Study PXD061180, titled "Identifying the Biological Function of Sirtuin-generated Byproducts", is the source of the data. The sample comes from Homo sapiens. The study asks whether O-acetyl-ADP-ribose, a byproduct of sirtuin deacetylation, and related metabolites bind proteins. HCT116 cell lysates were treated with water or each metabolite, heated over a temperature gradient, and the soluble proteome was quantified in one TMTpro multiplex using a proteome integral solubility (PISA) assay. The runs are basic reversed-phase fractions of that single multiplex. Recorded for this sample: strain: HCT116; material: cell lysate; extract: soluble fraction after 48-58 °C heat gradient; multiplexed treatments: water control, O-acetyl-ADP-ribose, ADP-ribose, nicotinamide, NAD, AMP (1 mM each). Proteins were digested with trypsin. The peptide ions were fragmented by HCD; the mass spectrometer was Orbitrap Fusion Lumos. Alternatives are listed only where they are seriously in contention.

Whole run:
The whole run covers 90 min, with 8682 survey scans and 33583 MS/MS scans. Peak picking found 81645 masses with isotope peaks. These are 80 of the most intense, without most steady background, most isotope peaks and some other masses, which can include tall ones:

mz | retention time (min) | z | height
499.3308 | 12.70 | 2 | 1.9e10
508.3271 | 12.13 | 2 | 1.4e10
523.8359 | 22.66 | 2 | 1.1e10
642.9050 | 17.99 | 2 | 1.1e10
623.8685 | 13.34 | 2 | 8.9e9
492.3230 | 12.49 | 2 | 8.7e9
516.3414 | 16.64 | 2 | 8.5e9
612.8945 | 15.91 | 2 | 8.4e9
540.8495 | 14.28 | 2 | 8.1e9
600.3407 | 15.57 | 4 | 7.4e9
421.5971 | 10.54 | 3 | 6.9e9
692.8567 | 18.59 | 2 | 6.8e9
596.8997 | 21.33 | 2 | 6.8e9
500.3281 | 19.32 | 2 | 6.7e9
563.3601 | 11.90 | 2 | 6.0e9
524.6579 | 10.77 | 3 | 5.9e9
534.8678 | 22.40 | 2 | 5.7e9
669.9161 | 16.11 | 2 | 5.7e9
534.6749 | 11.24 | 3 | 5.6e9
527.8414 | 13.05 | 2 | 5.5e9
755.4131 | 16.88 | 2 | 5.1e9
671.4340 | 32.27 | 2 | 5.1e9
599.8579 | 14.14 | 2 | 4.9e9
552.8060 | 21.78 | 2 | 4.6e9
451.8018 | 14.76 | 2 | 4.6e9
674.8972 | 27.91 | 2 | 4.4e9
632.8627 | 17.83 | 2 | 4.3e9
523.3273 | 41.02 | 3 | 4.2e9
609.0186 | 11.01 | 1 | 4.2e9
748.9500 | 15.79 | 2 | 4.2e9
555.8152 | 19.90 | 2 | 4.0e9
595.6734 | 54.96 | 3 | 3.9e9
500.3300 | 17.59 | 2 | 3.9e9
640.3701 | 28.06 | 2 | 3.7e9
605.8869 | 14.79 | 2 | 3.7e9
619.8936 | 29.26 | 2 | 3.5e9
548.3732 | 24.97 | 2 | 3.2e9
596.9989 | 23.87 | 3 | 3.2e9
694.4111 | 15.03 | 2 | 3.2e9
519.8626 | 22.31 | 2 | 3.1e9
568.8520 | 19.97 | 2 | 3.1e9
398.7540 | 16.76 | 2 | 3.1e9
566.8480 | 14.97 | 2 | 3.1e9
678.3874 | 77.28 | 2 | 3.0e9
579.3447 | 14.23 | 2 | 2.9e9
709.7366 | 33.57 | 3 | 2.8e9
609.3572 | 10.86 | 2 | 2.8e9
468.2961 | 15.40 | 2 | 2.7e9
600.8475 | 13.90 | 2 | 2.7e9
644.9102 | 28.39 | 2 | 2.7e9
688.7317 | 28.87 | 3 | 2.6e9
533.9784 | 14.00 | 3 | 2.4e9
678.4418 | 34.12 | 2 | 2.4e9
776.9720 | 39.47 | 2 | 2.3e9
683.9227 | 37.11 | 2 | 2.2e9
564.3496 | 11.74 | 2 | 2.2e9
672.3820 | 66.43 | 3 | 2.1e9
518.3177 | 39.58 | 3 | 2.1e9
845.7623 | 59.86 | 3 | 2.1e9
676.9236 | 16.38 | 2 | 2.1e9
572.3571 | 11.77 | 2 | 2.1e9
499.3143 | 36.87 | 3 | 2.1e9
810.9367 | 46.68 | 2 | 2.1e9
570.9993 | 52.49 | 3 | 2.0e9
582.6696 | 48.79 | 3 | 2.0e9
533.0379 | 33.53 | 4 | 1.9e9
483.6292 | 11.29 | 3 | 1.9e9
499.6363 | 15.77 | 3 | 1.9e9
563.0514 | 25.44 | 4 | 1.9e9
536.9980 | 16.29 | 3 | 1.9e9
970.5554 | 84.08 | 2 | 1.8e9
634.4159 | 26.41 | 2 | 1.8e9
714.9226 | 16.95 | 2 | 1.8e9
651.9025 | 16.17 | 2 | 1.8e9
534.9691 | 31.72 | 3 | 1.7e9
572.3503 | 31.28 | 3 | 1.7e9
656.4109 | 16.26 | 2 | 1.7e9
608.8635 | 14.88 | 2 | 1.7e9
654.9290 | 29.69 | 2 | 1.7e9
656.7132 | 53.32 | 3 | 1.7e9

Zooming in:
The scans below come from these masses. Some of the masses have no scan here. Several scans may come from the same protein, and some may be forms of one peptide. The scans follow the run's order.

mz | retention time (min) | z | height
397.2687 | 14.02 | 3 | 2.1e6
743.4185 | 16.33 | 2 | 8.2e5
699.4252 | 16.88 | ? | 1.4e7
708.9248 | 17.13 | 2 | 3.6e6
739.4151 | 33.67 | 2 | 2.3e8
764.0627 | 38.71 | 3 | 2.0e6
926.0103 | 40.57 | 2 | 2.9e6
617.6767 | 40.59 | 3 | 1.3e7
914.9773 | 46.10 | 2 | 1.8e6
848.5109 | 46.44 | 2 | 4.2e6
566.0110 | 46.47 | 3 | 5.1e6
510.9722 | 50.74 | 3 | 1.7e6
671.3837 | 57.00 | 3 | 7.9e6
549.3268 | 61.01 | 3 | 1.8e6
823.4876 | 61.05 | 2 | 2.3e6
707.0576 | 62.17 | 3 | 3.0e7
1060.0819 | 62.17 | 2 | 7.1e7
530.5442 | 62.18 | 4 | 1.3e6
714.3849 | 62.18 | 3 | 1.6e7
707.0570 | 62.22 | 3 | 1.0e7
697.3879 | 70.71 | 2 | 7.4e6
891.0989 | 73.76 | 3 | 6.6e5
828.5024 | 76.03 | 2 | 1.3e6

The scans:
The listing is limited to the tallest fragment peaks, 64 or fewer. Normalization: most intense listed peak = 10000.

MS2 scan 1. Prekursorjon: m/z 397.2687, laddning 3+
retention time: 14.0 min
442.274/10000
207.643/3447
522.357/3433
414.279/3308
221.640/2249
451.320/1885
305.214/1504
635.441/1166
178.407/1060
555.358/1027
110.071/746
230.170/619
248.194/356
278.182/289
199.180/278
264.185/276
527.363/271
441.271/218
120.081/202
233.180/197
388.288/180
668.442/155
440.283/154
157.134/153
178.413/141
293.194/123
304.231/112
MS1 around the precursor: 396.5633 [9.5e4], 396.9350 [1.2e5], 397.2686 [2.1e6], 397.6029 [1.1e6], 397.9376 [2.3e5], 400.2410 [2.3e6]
What each peak is: y1 = 451.320; y2 = 522.357; y3 = 635.441; b4 = 442.274; b4^2 = 221.640; b5 = 555.358; b5^2 = 278.182; b6 = 668.442; a4 = 414.279; a5 = 527.363; cleaved tag = 305.214
Top candidate: LTARILAK[TMTpro]
ID confidence: 80%
Alternatives: something else (confidence 20%)
Source protein: N-lysine methyltransferase SMYD2 (SMYD2, Q9NRG4), if the peptide is right

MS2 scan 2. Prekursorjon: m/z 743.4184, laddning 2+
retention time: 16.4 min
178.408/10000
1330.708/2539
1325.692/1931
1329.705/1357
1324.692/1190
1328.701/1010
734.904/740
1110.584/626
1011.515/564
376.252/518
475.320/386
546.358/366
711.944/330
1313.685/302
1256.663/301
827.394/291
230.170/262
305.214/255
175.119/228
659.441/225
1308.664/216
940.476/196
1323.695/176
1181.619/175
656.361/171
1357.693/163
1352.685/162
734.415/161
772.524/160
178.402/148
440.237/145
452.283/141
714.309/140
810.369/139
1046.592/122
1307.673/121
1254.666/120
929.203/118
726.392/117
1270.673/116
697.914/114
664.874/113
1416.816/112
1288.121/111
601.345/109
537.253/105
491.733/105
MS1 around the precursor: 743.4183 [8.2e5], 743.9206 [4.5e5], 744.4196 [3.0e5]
What each peak is: y1 = 175.119; y3 = 440.237; y5 = 714.309; y6 = 827.394; y7 = 940.476; y8 = 1011.515; y9 = 1110.584; b1 = 376.252; b2 = 475.320; b3 = 546.358; b4 = 659.441; b5 = 772.524; b7 = 1046.592; b9^2 = 656.361; y4-NH3 = 537.253; y6-NH3 = 810.369; prec-H2O^2 = 734.415; prec-NH3^2 = 734.904; cleaved tag = 305.214
Top candidate: [TMTpro]-AVAILC[Carbamidomethyl]NHQR
ID confidence: 99%
Source protein: DNA topoisomerase 1 (TOP1, P11387)

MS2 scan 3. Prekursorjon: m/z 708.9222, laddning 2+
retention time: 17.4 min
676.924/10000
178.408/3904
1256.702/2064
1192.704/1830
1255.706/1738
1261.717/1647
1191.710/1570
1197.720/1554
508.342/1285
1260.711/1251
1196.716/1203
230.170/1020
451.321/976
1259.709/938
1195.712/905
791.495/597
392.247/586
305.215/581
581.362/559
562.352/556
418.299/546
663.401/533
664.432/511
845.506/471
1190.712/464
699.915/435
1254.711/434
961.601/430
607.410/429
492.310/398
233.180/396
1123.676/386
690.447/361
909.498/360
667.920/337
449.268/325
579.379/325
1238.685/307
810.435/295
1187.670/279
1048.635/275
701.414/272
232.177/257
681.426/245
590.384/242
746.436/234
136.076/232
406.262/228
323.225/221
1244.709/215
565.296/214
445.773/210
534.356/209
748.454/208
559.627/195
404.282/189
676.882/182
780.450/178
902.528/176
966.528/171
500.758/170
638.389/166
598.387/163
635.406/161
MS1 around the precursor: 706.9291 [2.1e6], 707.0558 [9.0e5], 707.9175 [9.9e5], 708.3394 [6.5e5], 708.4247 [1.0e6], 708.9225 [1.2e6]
What each peak is: y1 = 451.321; y2 = 508.342; y3 = 607.410; b1 = 392.247; b2 = 449.268; b3 = 562.352; b4 = 663.401; b5 = 810.435; b6 = 909.498; b7 = 966.528; y3-NH3 = 590.384; y4-CH4SO = 690.447; y5-CH4SO = 791.495; y7-CH4SO = 961.601; b5-CH4SO = 746.436; b6-CH4SO = 845.506; b7-CH4SO = 902.528; a3 = 534.356; a4 = 635.406; prec-CH4SO^2 = 676.924; prec-H2O^2 = 699.915; cleaved tag = 305.215
Top candidate: [TMTpro]-SGLTM[Oxidation]VGK[TMTpro]
ID confidence: 90%
Source protein: BCAS3 microtubule associated cell migration factor (BCAS3, Q9H6U6)

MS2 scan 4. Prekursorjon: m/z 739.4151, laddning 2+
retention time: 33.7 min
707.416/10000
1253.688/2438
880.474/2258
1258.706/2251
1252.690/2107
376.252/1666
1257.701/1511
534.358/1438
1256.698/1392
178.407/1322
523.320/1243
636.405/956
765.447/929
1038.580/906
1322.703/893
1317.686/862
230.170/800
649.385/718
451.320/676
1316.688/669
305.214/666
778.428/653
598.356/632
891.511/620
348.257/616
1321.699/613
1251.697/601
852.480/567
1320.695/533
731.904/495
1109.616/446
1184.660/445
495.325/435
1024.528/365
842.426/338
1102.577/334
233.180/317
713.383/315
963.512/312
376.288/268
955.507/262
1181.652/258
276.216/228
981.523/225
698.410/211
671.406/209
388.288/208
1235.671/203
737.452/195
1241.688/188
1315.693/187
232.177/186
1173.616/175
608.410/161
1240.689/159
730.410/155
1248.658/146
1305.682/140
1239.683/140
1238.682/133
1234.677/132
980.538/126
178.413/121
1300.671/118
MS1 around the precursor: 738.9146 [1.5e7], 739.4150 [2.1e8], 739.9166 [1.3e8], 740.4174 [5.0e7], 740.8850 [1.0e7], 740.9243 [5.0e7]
What each peak is: y1 = 451.320; y2 = 598.356; y3 = 713.383; y4 = 842.426; y5 = 955.507; y6 = 1102.577; b1 = 376.252; b2 = 523.320; b3 = 636.405; b4 = 765.447; b5 = 880.474; y2-CH4SO = 534.358; y3-CH4SO = 649.385; y4-CH4SO = 778.428; y5-CH4SO = 891.511; y6-CH4SO = 1038.580; b6-CH4SO = 963.512; a1 = 348.257; a2 = 495.325; a3 = 608.410; a4 = 737.452; a5 = 852.480; prec-CH4SO^2 = 707.416; prec-H2O^2 = 730.410; cleaved tag = 305.214
Top candidate: [TMTpro]-AFLEDM[Oxidation]K[TMTpro]
ID confidence: 99%
Source protein: THUMP domain-containing protein 1 (THUMPD1, Q9NXG2)

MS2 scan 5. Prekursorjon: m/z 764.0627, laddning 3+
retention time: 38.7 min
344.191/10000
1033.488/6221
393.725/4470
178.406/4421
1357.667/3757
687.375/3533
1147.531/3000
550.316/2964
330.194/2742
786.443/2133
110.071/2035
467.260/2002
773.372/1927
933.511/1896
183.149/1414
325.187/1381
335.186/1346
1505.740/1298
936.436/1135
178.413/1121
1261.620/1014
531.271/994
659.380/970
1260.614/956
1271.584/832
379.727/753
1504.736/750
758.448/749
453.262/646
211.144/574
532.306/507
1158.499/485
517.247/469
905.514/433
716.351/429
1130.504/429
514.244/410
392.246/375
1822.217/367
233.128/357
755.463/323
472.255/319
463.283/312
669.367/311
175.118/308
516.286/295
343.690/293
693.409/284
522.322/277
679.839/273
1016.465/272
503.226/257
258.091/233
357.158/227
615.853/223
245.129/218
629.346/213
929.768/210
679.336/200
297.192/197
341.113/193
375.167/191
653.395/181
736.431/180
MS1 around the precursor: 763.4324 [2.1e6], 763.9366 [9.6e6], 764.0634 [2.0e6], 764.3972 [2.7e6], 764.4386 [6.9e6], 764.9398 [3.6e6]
What each peak is: y1 = 175.118; y4 = 531.271; y6 = 716.351; y7 = 773.372; y8 = 936.436; y9 = 1033.488; y9^2 = 517.247; y10 = 1147.531; y11 = 1260.614; y12 = 1357.667; y12^2 = 679.336; y13 = 1504.736; b2 = 463.283; b3 = 550.316; b4 = 687.375; b4^2 = 344.191; b5 = 786.443; b5^2 = 393.725; b6 = 933.511; b6^2 = 467.260; b9^2 = 629.346; y4-NH3 = 514.244; y9-NH3 = 1016.465; y10-NH3 = 1130.504; b3-H2O = 532.306; b4-H2O = 669.367; b4-H2O^2 = 335.186; a3 = 522.322; a4 = 659.380; a5 = 758.448; a6 = 905.514; int. PI-CO = 183.149; int. PI = 211.144; int. FP = 245.129; int. PC[Carbamidomethyl] = 258.091; int. PIN = 325.187; int. PC[Carbamidomethyl]V = 357.158; int. NPY = 375.167; int. FPIN = 472.255; int. PYGGQ = 503.226; imm H = 110.071; y12^2+i = 679.839; y11+i = 1261.620; y13+i = 1505.740
Top candidate: [TMTpro]-GTSHVFPINPYGGQPC[Carbamidomethyl]VR
ID confidence: 99%
Source protein: BCAS3 microtubule associated cell migration factor (BCAS3, Q9H6U6)

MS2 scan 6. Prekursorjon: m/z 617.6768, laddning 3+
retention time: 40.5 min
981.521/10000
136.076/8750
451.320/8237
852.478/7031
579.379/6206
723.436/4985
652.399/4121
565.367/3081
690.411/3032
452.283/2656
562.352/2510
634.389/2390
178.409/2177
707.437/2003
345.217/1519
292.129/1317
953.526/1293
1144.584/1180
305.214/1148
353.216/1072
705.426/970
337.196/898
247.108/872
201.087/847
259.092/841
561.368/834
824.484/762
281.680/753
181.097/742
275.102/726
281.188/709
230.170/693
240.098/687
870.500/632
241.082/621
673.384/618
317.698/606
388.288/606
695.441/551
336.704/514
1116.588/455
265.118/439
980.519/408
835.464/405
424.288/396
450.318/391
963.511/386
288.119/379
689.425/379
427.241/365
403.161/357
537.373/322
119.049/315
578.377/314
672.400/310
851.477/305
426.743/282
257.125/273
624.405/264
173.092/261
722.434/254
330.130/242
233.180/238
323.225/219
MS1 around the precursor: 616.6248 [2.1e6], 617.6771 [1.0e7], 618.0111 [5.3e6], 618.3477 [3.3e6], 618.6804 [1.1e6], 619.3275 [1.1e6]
What each peak is: y1 = 451.320; y2 = 579.379; y3 = 707.437; y4 = 870.500; b1 = 452.283; b2 = 565.367; b3 = 652.399; b4 = 723.436; b5 = 852.478; b6 = 981.521; b7 = 1144.584; y2-H2O = 561.368; y2-NH3 = 562.352; y2-NH3^2 = 281.680; y3-H2O = 689.425; y3-NH3 = 690.411; y4-NH3^2 = 427.241; b3-H2O = 634.389; b4-H2O = 705.426; b6-H2O = 963.511; a1 = 424.288; a2 = 537.373; a3 = 624.405; a4 = 695.441; a5 = 824.484; a6 = 953.526; a7 = 1116.588; int. AE-CO = 173.092; int. AE = 201.087; int. EE-H2O = 241.082; int. QQ = 257.125; int. EE = 259.092; int. SAE = 288.119; int. YQ = 292.129; int. AEE = 330.130; imm Y = 136.076; cleaved tag = 305.214
Top candidate: [TMTpro]-FLSAEEYQQK[TMTpro]
ID confidence: 99%
Source protein: N-terminal kinase-like protein (SCYL1, Q96KG9)

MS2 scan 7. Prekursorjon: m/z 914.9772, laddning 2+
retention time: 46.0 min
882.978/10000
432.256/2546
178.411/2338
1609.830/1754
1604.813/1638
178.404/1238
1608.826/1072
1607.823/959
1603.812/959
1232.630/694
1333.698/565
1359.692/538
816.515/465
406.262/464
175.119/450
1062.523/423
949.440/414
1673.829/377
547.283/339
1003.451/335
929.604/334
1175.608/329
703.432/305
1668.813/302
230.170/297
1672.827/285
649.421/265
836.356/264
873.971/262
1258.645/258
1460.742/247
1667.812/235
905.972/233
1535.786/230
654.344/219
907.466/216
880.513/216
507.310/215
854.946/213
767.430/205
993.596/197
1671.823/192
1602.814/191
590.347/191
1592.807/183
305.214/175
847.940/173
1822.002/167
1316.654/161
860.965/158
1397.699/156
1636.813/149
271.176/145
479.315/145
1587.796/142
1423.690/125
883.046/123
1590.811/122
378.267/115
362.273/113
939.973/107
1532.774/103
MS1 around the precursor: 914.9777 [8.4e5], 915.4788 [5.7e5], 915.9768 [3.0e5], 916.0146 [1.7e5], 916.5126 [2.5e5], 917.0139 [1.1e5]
What each peak is: y1 = 175.119; y4 = 432.256; y5 = 547.283; y7 = 836.356; y8 = 949.440; y9 = 1062.523; y10 = 1175.608; y12 = 1423.690; b1 = 406.262; b2 = 507.310; b3 = 654.344; b4 = 767.430; b5 = 880.513; b6 = 993.596; b9 = 1397.699; y2-NH3 = 271.176; y11-CH4SO = 1258.645; y12-CH4SO = 1359.692; b3-CH4SO = 590.347; b4-CH4SO = 703.432; b5-CH4SO = 816.515; b6-CH4SO = 929.604; b9-CH4SO = 1333.698; b12-H2O = 1636.813; a1 = 378.267; a2 = 479.315; prec-CH4SO^2 = 882.978; prec-H2O^2 = 905.972; cleaved tag = 305.214
Top candidate: [TMTpro]-TTM[Oxidation]ILLC[Carbamidomethyl]EDGSLR
ID confidence: 99%
Source protein: E3 ubiquitin-protein ligase UBR4 (UBR4, Q5T4S7)

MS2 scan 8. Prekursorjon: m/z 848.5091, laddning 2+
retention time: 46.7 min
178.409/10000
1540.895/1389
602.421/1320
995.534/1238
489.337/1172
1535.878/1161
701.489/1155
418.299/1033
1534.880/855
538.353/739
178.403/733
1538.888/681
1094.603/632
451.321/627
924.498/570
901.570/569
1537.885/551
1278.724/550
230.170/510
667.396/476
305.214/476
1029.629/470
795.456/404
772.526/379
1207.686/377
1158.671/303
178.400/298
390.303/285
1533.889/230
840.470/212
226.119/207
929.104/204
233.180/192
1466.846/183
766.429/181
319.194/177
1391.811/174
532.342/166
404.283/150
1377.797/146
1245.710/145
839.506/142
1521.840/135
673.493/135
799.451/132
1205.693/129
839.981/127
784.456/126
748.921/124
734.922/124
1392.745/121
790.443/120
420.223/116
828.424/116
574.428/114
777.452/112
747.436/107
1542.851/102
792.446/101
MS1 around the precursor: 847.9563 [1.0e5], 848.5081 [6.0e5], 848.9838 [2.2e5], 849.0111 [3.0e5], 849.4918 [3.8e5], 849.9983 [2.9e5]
What each peak is: y1 = 451.321; y2 = 538.353; y3 = 667.396; y4 = 795.456; y5 = 924.498; y6 = 995.534; y7 = 1094.603; y8 = 1207.686; y9 = 1278.724; b1 = 418.299; b2 = 489.337; b3 = 602.421; b4 = 701.489; b5 = 772.526; b6 = 901.570; b7 = 1029.629; b8 = 1158.671; b9 = 1245.710; a1 = 390.303; a3 = 574.428; a4 = 673.493; prec-H2O^2 = 839.506; cleaved tag = 305.214
Top candidate: [TMTpro]-LALVAEQESK[TMTpro]
ID confidence: 99%
Source protein: E3 ubiquitin-protein ligase UBR4 (UBR4, Q5T4S7)

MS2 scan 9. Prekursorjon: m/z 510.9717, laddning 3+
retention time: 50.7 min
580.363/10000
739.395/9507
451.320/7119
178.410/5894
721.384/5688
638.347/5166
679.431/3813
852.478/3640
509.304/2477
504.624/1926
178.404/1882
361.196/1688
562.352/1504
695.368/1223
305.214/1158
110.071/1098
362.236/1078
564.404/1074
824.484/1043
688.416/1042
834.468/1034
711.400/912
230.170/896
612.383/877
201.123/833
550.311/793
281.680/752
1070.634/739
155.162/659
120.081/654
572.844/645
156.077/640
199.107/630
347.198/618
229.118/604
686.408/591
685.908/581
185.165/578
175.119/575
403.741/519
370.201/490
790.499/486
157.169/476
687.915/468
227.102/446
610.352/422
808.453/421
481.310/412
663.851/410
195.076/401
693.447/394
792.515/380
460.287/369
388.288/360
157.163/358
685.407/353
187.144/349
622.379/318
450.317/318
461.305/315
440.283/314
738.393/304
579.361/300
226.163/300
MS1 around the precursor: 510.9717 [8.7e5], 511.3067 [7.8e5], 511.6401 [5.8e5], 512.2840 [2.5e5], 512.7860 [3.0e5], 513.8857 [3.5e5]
What each peak is: y1 = 451.320; y1^2 = 226.163; y2 = 580.363; y3 = 679.431; y4 = 792.515; b1 = 362.236; b2 = 509.304; b3 = 638.347; b4 = 739.395; b5 = 852.478; y2-H2O = 562.352; y2-H2O^2 = 281.680; b4-H2O = 721.384; b5-H2O = 834.468; a2 = 481.310; a3 = 610.352; a4 = 711.400; a5 = 824.484; int. VE-CO = 201.123; int. VE = 229.118; imm F = 120.081; cleaved tag = 305.214
Top candidate: [TMTpro]-GFETLVEK[TMTpro]
ID confidence: 99%
Source protein: Phosphatidylinositol-3-phosphate phosphatase MTMR1 (MTMR1, Q13613)

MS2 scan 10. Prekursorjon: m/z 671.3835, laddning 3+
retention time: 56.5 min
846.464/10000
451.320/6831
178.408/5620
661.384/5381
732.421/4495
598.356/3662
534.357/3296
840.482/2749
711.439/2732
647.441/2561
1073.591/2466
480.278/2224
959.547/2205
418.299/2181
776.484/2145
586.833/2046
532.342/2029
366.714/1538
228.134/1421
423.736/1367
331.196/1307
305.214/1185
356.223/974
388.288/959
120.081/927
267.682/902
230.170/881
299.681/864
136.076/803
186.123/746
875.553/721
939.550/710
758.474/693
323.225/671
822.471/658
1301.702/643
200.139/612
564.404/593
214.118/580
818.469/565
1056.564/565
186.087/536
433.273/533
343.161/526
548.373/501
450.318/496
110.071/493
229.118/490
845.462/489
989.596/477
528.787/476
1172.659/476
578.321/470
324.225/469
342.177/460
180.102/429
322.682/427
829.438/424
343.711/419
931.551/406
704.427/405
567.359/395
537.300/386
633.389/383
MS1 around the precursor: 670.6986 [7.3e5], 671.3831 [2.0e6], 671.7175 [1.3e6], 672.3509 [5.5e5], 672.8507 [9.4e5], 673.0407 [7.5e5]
What each peak is: y1 = 451.320; y2 = 598.356; y2^2 = 299.681; y3 = 711.439; y3^2 = 356.223; y4 = 840.482; y5 = 939.550; b1 = 418.299; b2 = 532.342; b3 = 661.384; b4 = 732.421; b5 = 846.464; b6 = 959.547; b7 = 1073.591; b8 = 1172.659; b9 = 1301.702; y2-CH4SO = 534.357; y2-CH4SO^2 = 267.682; y3-CH4SO = 647.441; y3-CH4SO^2 = 324.225; y4-CH4SO = 776.484; y4-H2O = 822.471; y5-CH4SO = 875.553; y6-CH4SO = 989.596; b5-NH3 = 829.438; b7-NH3 = 1056.564; a3 = 633.389; a4 = 704.427; a5 = 818.469; a6 = 931.551; int. AN = 186.087; int. NV-CO = 186.123; int. NL-CO = 200.139; int. NV = 214.118; int. NL = 228.134; int. VE = 229.118; int. NLN = 342.177; int. NVE = 343.161; cleaved tag = 305.214
Top candidate: [TMTpro]-LNEANLNVELM[Oxidation]K[TMTpro]
ID confidence: 99%
Source protein: N-terminal kinase-like protein (SCYL1, Q96KG9)

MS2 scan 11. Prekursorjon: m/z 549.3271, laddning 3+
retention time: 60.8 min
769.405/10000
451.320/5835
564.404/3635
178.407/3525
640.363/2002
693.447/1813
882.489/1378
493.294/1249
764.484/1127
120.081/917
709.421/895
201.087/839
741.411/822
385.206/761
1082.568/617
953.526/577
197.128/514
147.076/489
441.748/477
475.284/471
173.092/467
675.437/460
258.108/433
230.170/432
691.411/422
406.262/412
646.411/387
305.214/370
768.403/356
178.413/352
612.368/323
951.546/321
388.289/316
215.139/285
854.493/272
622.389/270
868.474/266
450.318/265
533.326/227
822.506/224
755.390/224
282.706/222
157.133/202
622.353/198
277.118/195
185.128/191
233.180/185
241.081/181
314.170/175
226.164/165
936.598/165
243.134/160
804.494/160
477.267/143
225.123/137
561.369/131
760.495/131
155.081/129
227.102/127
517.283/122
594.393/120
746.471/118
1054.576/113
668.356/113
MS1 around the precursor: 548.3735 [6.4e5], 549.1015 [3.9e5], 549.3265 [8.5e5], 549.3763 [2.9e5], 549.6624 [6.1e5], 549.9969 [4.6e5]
What each peak is: y1 = 451.320; y1^2 = 226.164; y2 = 564.404; y2^2 = 282.706; y3 = 693.447; y4 = 764.484; b1 = 406.262; b2 = 493.294; b3 = 640.363; b4 = 769.405; b5 = 882.489; b6 = 953.526; b7 = 1082.568; y3-H2O = 675.437; y4-H2O = 746.471; b2-H2O = 475.284; b3-H2O = 622.353; a3 = 612.368; a4 = 741.411; a5 = 854.493; a7 = 1054.576; int. IA-CO = 157.133; int. AE-CO = 173.092; int. IA = 185.128; int. AE = 201.087; int. EI-CO = 215.139; int. EI-H2O = 225.123; int. EI = 243.134; int. FE = 277.118; int. EIA = 314.170; imm F = 120.081; cleaved tag = 305.214
Top candidate: [TMTpro]-TSFEIAELK[TMTpro]
ID confidence: 99%
Source protein: YEATS domain-containing protein 4 (YEATS4, O95619)

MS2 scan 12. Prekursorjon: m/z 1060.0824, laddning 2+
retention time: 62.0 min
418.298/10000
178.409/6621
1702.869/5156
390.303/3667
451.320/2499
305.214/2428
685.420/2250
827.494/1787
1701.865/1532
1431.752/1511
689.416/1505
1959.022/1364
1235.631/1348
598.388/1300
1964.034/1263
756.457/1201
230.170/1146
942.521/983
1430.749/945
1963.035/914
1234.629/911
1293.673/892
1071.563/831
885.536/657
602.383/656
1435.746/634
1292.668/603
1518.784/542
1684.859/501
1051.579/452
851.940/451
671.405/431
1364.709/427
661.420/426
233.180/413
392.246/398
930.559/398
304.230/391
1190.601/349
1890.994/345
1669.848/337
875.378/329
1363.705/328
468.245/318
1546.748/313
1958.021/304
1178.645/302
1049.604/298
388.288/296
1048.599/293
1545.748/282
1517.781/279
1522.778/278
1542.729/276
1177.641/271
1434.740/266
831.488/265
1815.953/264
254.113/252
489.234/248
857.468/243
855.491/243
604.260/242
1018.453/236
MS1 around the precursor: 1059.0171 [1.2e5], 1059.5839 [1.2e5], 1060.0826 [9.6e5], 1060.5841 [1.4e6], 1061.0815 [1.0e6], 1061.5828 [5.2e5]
What each peak is: y1 = 451.320; y2 = 598.388; y3 = 685.420; y4 = 756.457; y5 = 827.494; y6 = 942.521; y7 = 1071.563; y8 = 1234.629; y10 = 1430.749; y11 = 1517.781; y13 = 1701.865; b1 = 418.298; b3 = 602.383; b4 = 689.416; b6 = 885.536; b7 = 1048.599; b8 = 1177.641; b9 = 1292.668; b10 = 1363.705; b11 = 1434.740; b4-H2O = 671.405; a1 = 390.303; a4 = 661.420; int. PSSPV = 468.245; int. PVYE = 489.234; int. PVYED = 604.260; cleaved tag = 305.214; b7+i = 1049.604; b8+i = 1178.645; y8+i = 1235.631; b9+i = 1293.673; b10+i = 1364.709; y10+i = 1431.752
Top candidate: [TMTpro]-LPSSPVYEDAASFK[TMTpro]
ID confidence: 99%
Source protein: Src substrate cortactin (CTTN, Q14247)

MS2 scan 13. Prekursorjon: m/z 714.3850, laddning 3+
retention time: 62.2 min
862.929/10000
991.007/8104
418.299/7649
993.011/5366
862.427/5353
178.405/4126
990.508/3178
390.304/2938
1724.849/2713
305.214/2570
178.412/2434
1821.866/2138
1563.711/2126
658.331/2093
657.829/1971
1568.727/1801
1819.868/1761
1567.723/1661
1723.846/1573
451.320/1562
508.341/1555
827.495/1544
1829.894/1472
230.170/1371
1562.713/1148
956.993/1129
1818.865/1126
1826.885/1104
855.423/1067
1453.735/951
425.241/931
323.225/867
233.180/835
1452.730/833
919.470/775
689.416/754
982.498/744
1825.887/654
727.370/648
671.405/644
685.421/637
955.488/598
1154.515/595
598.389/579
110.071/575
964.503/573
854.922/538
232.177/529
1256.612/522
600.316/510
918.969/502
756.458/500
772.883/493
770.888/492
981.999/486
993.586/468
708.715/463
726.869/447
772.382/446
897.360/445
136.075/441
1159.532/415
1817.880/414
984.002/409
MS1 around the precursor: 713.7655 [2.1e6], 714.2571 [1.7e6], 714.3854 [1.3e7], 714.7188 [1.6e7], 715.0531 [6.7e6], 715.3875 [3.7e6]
Against scan 12, the neutral mass is about 21.98 Da heavier. Recurring here: scan 12's b1, b4, y1, y2, y3, y4 and y5. Shifted by that mass: scan 12's y6 to 964.503, y8 to 1256.612, y10 to 1452.730, y13 to 1723.846.
What each peak is: y1 = 451.320; y2 = 598.389; y3 = 685.421; y4 = 756.458; y5 = 827.495; y6 = 964.503; y8 = 1256.612; y10 = 1452.730; y10^2 = 726.869; y13 = 1723.846; y13^2 = 862.427; b1 = 418.299; b4 = 689.416; b4-H2O = 671.405; a1 = 390.304; prec-NH3^3 = 708.715; imm Y = 136.075; cleaved tag = 305.214; y10^2+i = 727.370; y13^2+i = 862.929; y10+i = 1453.735; y13+i = 1724.849
Top candidate: [TMTpro]-LPSSPVYEDAASFK[TMTpro] + a sodium ion in place of a proton (+21.982 Da) (site open)
ID confidence: 90%
Source protein: Src substrate cortactin (CTTN, Q14247)

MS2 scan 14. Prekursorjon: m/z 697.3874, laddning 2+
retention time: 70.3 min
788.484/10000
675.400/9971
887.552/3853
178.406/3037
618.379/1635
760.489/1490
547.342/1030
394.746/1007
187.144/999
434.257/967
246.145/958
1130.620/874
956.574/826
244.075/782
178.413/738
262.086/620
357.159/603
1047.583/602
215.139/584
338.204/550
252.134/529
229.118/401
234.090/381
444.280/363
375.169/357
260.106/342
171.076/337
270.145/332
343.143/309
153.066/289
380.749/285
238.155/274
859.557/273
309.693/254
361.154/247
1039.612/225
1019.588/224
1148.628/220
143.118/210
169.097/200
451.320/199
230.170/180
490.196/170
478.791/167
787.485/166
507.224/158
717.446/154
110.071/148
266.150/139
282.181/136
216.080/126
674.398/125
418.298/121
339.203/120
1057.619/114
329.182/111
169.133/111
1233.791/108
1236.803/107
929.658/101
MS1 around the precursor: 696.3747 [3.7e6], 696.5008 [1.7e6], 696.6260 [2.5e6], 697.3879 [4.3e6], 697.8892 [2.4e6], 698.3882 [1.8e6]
What each peak is: y2 = 246.145; y4 = 507.224; b1 = 434.257; b2 = 547.342; b3 = 618.379; b4 = 675.400; b5 = 788.484; b6 = 887.552; b7 = 1047.583; b8 = 1148.628; y2-NH3 = 229.118; y3-H2O = 329.182; y4-NH3 = 490.196; b8-H2O = 1130.620; a5 = 760.489; a6 = 859.557; a7 = 1019.588; int. TL-CO = 187.144; int. TL = 215.139; int. C[Carbamidomethyl]T-CO = 234.090; int. C[Carbamidomethyl]T-H2O = 244.075; int. VC[Carbamidomethyl] = 260.106; int. C[Carbamidomethyl]T = 262.086; int. VC[Carbamidomethyl]T-H2O = 343.143; int. C[Carbamidomethyl]TL-H2O = 357.159; int. VC[Carbamidomethyl]T = 361.154; int. C[Carbamidomethyl]TL = 375.169
Top candidate: [TMTpro]-ELAGIVC[Carbamidomethyl]TLN
ID confidence: 99%
Source protein: THUMP domain-containing protein 1 (THUMPD1, Q9NXG2)

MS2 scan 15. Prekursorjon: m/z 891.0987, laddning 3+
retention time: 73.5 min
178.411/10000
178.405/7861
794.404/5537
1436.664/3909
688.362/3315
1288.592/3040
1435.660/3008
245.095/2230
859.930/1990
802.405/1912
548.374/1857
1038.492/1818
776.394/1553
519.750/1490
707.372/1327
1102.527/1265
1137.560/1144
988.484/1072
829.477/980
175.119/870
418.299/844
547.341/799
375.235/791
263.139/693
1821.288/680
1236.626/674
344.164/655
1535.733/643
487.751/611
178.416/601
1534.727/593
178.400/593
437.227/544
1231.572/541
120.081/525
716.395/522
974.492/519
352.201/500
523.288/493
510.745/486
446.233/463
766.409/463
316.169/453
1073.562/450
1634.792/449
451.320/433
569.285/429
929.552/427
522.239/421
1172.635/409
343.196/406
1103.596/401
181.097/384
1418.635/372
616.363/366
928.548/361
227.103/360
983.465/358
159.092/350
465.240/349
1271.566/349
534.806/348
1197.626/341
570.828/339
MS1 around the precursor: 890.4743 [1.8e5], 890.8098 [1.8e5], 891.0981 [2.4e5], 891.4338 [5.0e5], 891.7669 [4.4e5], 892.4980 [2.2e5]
What each peak is: y1 = 175.119; y3 = 375.235; y6 = 688.362; y7 = 802.405; y8 = 988.484; y9 = 1102.527; y10 = 1231.572; y11 = 1288.592; y12 = 1435.660; y13 = 1534.727; b1 = 418.299; b2 = 547.341; b3 = 707.372; b4 = 794.404; b6 = 1038.492; b7 = 1137.560; b8 = 1236.626; y11-NH3 = 1271.566; y12-NH3 = 1418.635; b4-H2O = 776.394; b6-CH4SO = 974.492; b7-CH4SO = 1073.562; b8-CH4SO = 1172.635; a4 = 766.409; int. PM[Oxidation] = 245.095; int. PM[Oxidation]V = 344.164; imm F = 120.081; imm W = 159.092; y12+i = 1436.664; y13+i = 1535.733
Top candidate: [TMTpro]-LEC[Carbamidomethyl]SPM[Oxidation]VVFGENWNPSETVR
ID confidence: 99%
Source protein: N-lysine methyltransferase SMYD2 (SMYD2, Q9NRG4)

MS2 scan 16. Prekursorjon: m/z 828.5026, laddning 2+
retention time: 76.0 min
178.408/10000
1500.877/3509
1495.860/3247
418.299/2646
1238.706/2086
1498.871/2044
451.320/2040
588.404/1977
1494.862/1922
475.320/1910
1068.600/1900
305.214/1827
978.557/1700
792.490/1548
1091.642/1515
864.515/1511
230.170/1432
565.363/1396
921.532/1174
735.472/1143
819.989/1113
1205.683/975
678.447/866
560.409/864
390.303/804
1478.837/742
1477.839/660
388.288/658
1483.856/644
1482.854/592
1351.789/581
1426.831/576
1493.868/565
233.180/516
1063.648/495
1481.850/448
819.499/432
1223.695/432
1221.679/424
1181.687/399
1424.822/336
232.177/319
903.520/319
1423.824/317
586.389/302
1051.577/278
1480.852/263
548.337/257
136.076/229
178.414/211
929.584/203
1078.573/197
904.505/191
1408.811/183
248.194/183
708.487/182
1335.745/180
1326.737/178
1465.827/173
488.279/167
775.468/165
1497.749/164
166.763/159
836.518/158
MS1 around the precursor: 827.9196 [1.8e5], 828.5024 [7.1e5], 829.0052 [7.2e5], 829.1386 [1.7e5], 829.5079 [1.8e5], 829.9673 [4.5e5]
What each peak is: y1 = 451.320; y2 = 565.363; y3 = 678.447; y4 = 792.490; y5 = 921.532; y6 = 1068.600; y7 = 1181.687; y8 = 1238.706; b1 = 418.299; b2 = 475.320; b3 = 588.404; b4 = 735.472; b5 = 864.515; b6 = 978.557; b7 = 1091.642; b8 = 1205.683; y2-NH3 = 548.337; y4-NH3 = 775.468; y5-H2O = 903.520; y5-NH3 = 904.505; y6-NH3 = 1051.577; y8-NH3 = 1221.679; a1 = 390.303; a3 = 560.409; a5 = 836.518; a7 = 1063.648; prec-H2O^2 = 819.499; prec-NH3^2 = 819.989; cleaved tag = 305.214
Top candidate: [TMTpro]-LGIFENLNK[TMTpro]
ID confidence: 99%
Source protein: Phosphatidylinositol-3-phosphate phosphatase MTMR1 (MTMR1, Q13613)

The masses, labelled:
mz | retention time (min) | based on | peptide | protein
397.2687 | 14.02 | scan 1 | LTARILAK[TMTpro] (uncertain) | SMYD2, if the peptide is right
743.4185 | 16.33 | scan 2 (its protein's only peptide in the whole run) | [TMTpro]-AVAILC[Carbamidomethyl]NHQR | TOP1 (rests on one peptide)
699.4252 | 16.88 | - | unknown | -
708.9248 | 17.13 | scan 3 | [TMTpro]-SGLTM[Oxidation]VGK[TMTpro] | BCAS3
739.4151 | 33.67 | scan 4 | [TMTpro]-AFLEDM[Oxidation]K[TMTpro] | THUMPD1
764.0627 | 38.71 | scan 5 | [TMTpro]-GTSHVFPINPYGGQPC[Carbamidomethyl]VR | BCAS3
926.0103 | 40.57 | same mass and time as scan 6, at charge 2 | [TMTpro]-FLSAEEYQQK[TMTpro] | SCYL1
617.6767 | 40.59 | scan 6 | [TMTpro]-FLSAEEYQQK[TMTpro] | SCYL1
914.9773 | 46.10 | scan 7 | [TMTpro]-TTM[Oxidation]ILLC[Carbamidomethyl]EDGSLR | UBR4
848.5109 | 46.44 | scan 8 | [TMTpro]-LALVAEQESK[TMTpro] | UBR4
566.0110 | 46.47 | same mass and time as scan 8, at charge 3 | [TMTpro]-LALVAEQESK[TMTpro] | UBR4
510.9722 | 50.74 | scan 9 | [TMTpro]-GFETLVEK[TMTpro] | MTMR1
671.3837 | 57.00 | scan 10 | [TMTpro]-LNEANLNVELM[Oxidation]K[TMTpro] | SCYL1
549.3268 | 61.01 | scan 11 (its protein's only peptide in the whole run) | [TMTpro]-TSFEIAELK[TMTpro] | YEATS4 (rests on one peptide)
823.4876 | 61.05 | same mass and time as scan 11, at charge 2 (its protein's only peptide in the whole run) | [TMTpro]-TSFEIAELK[TMTpro] | YEATS4 (rests on one peptide)
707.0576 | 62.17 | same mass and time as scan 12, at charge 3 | [TMTpro]-LPSSPVYEDAASFK[TMTpro] | CTTN
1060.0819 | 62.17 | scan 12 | [TMTpro]-LPSSPVYEDAASFK[TMTpro] | CTTN
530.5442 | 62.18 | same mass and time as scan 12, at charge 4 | [TMTpro]-LPSSPVYEDAASFK[TMTpro] | CTTN
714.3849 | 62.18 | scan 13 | [TMTpro]-LPSSPVYEDAASFK[TMTpro] and a sodium ion in place of a proton (+21.982 Da), position not fixed by the fragments | CTTN
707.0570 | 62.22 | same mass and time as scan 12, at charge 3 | [TMTpro]-LPSSPVYEDAASFK[TMTpro] | CTTN
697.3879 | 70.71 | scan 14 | [TMTpro]-ELAGIVC[Carbamidomethyl]TLN | THUMPD1
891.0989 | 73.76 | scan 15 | [TMTpro]-LEC[Carbamidomethyl]SPM[Oxidation]VVFGENWNPSETVR | SMYD2
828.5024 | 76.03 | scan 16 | [TMTpro]-LGIFENLNK[TMTpro] | MTMR1

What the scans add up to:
- Scans 3 and 5: 2 peptides of BCAS3 microtubule associated cell migration factor (BCAS3, Q9H6U6). These scans cover residues 278-285 and 427-444 of its 928 residues.
- Scans 4 and 14: 2 peptides of THUMP domain-containing protein 1 (THUMPD1, Q9NXG2). These scans cover residues 171-177 and 216-225 of its 353 residues.
- Scans 6 and 10: 2 peptides of N-terminal kinase-like protein (SCYL1, Q96KG9). These scans cover residues 340-349 and 419-430 of its 808 residues.
- Scans 7 and 8: 2 peptides of E3 ubiquitin-protein ligase UBR4 (UBR4, Q5T4S7). These scans cover residues 2228-2240 and 4542-4551 of its 5183 residues.
- Scans 9 and 16: 2 peptides of Phosphatidylinositol-3-phosphate phosphatase MTMR1 (MTMR1, Q13613). These scans cover residues 194-202 and 465-472 of its 665 residues.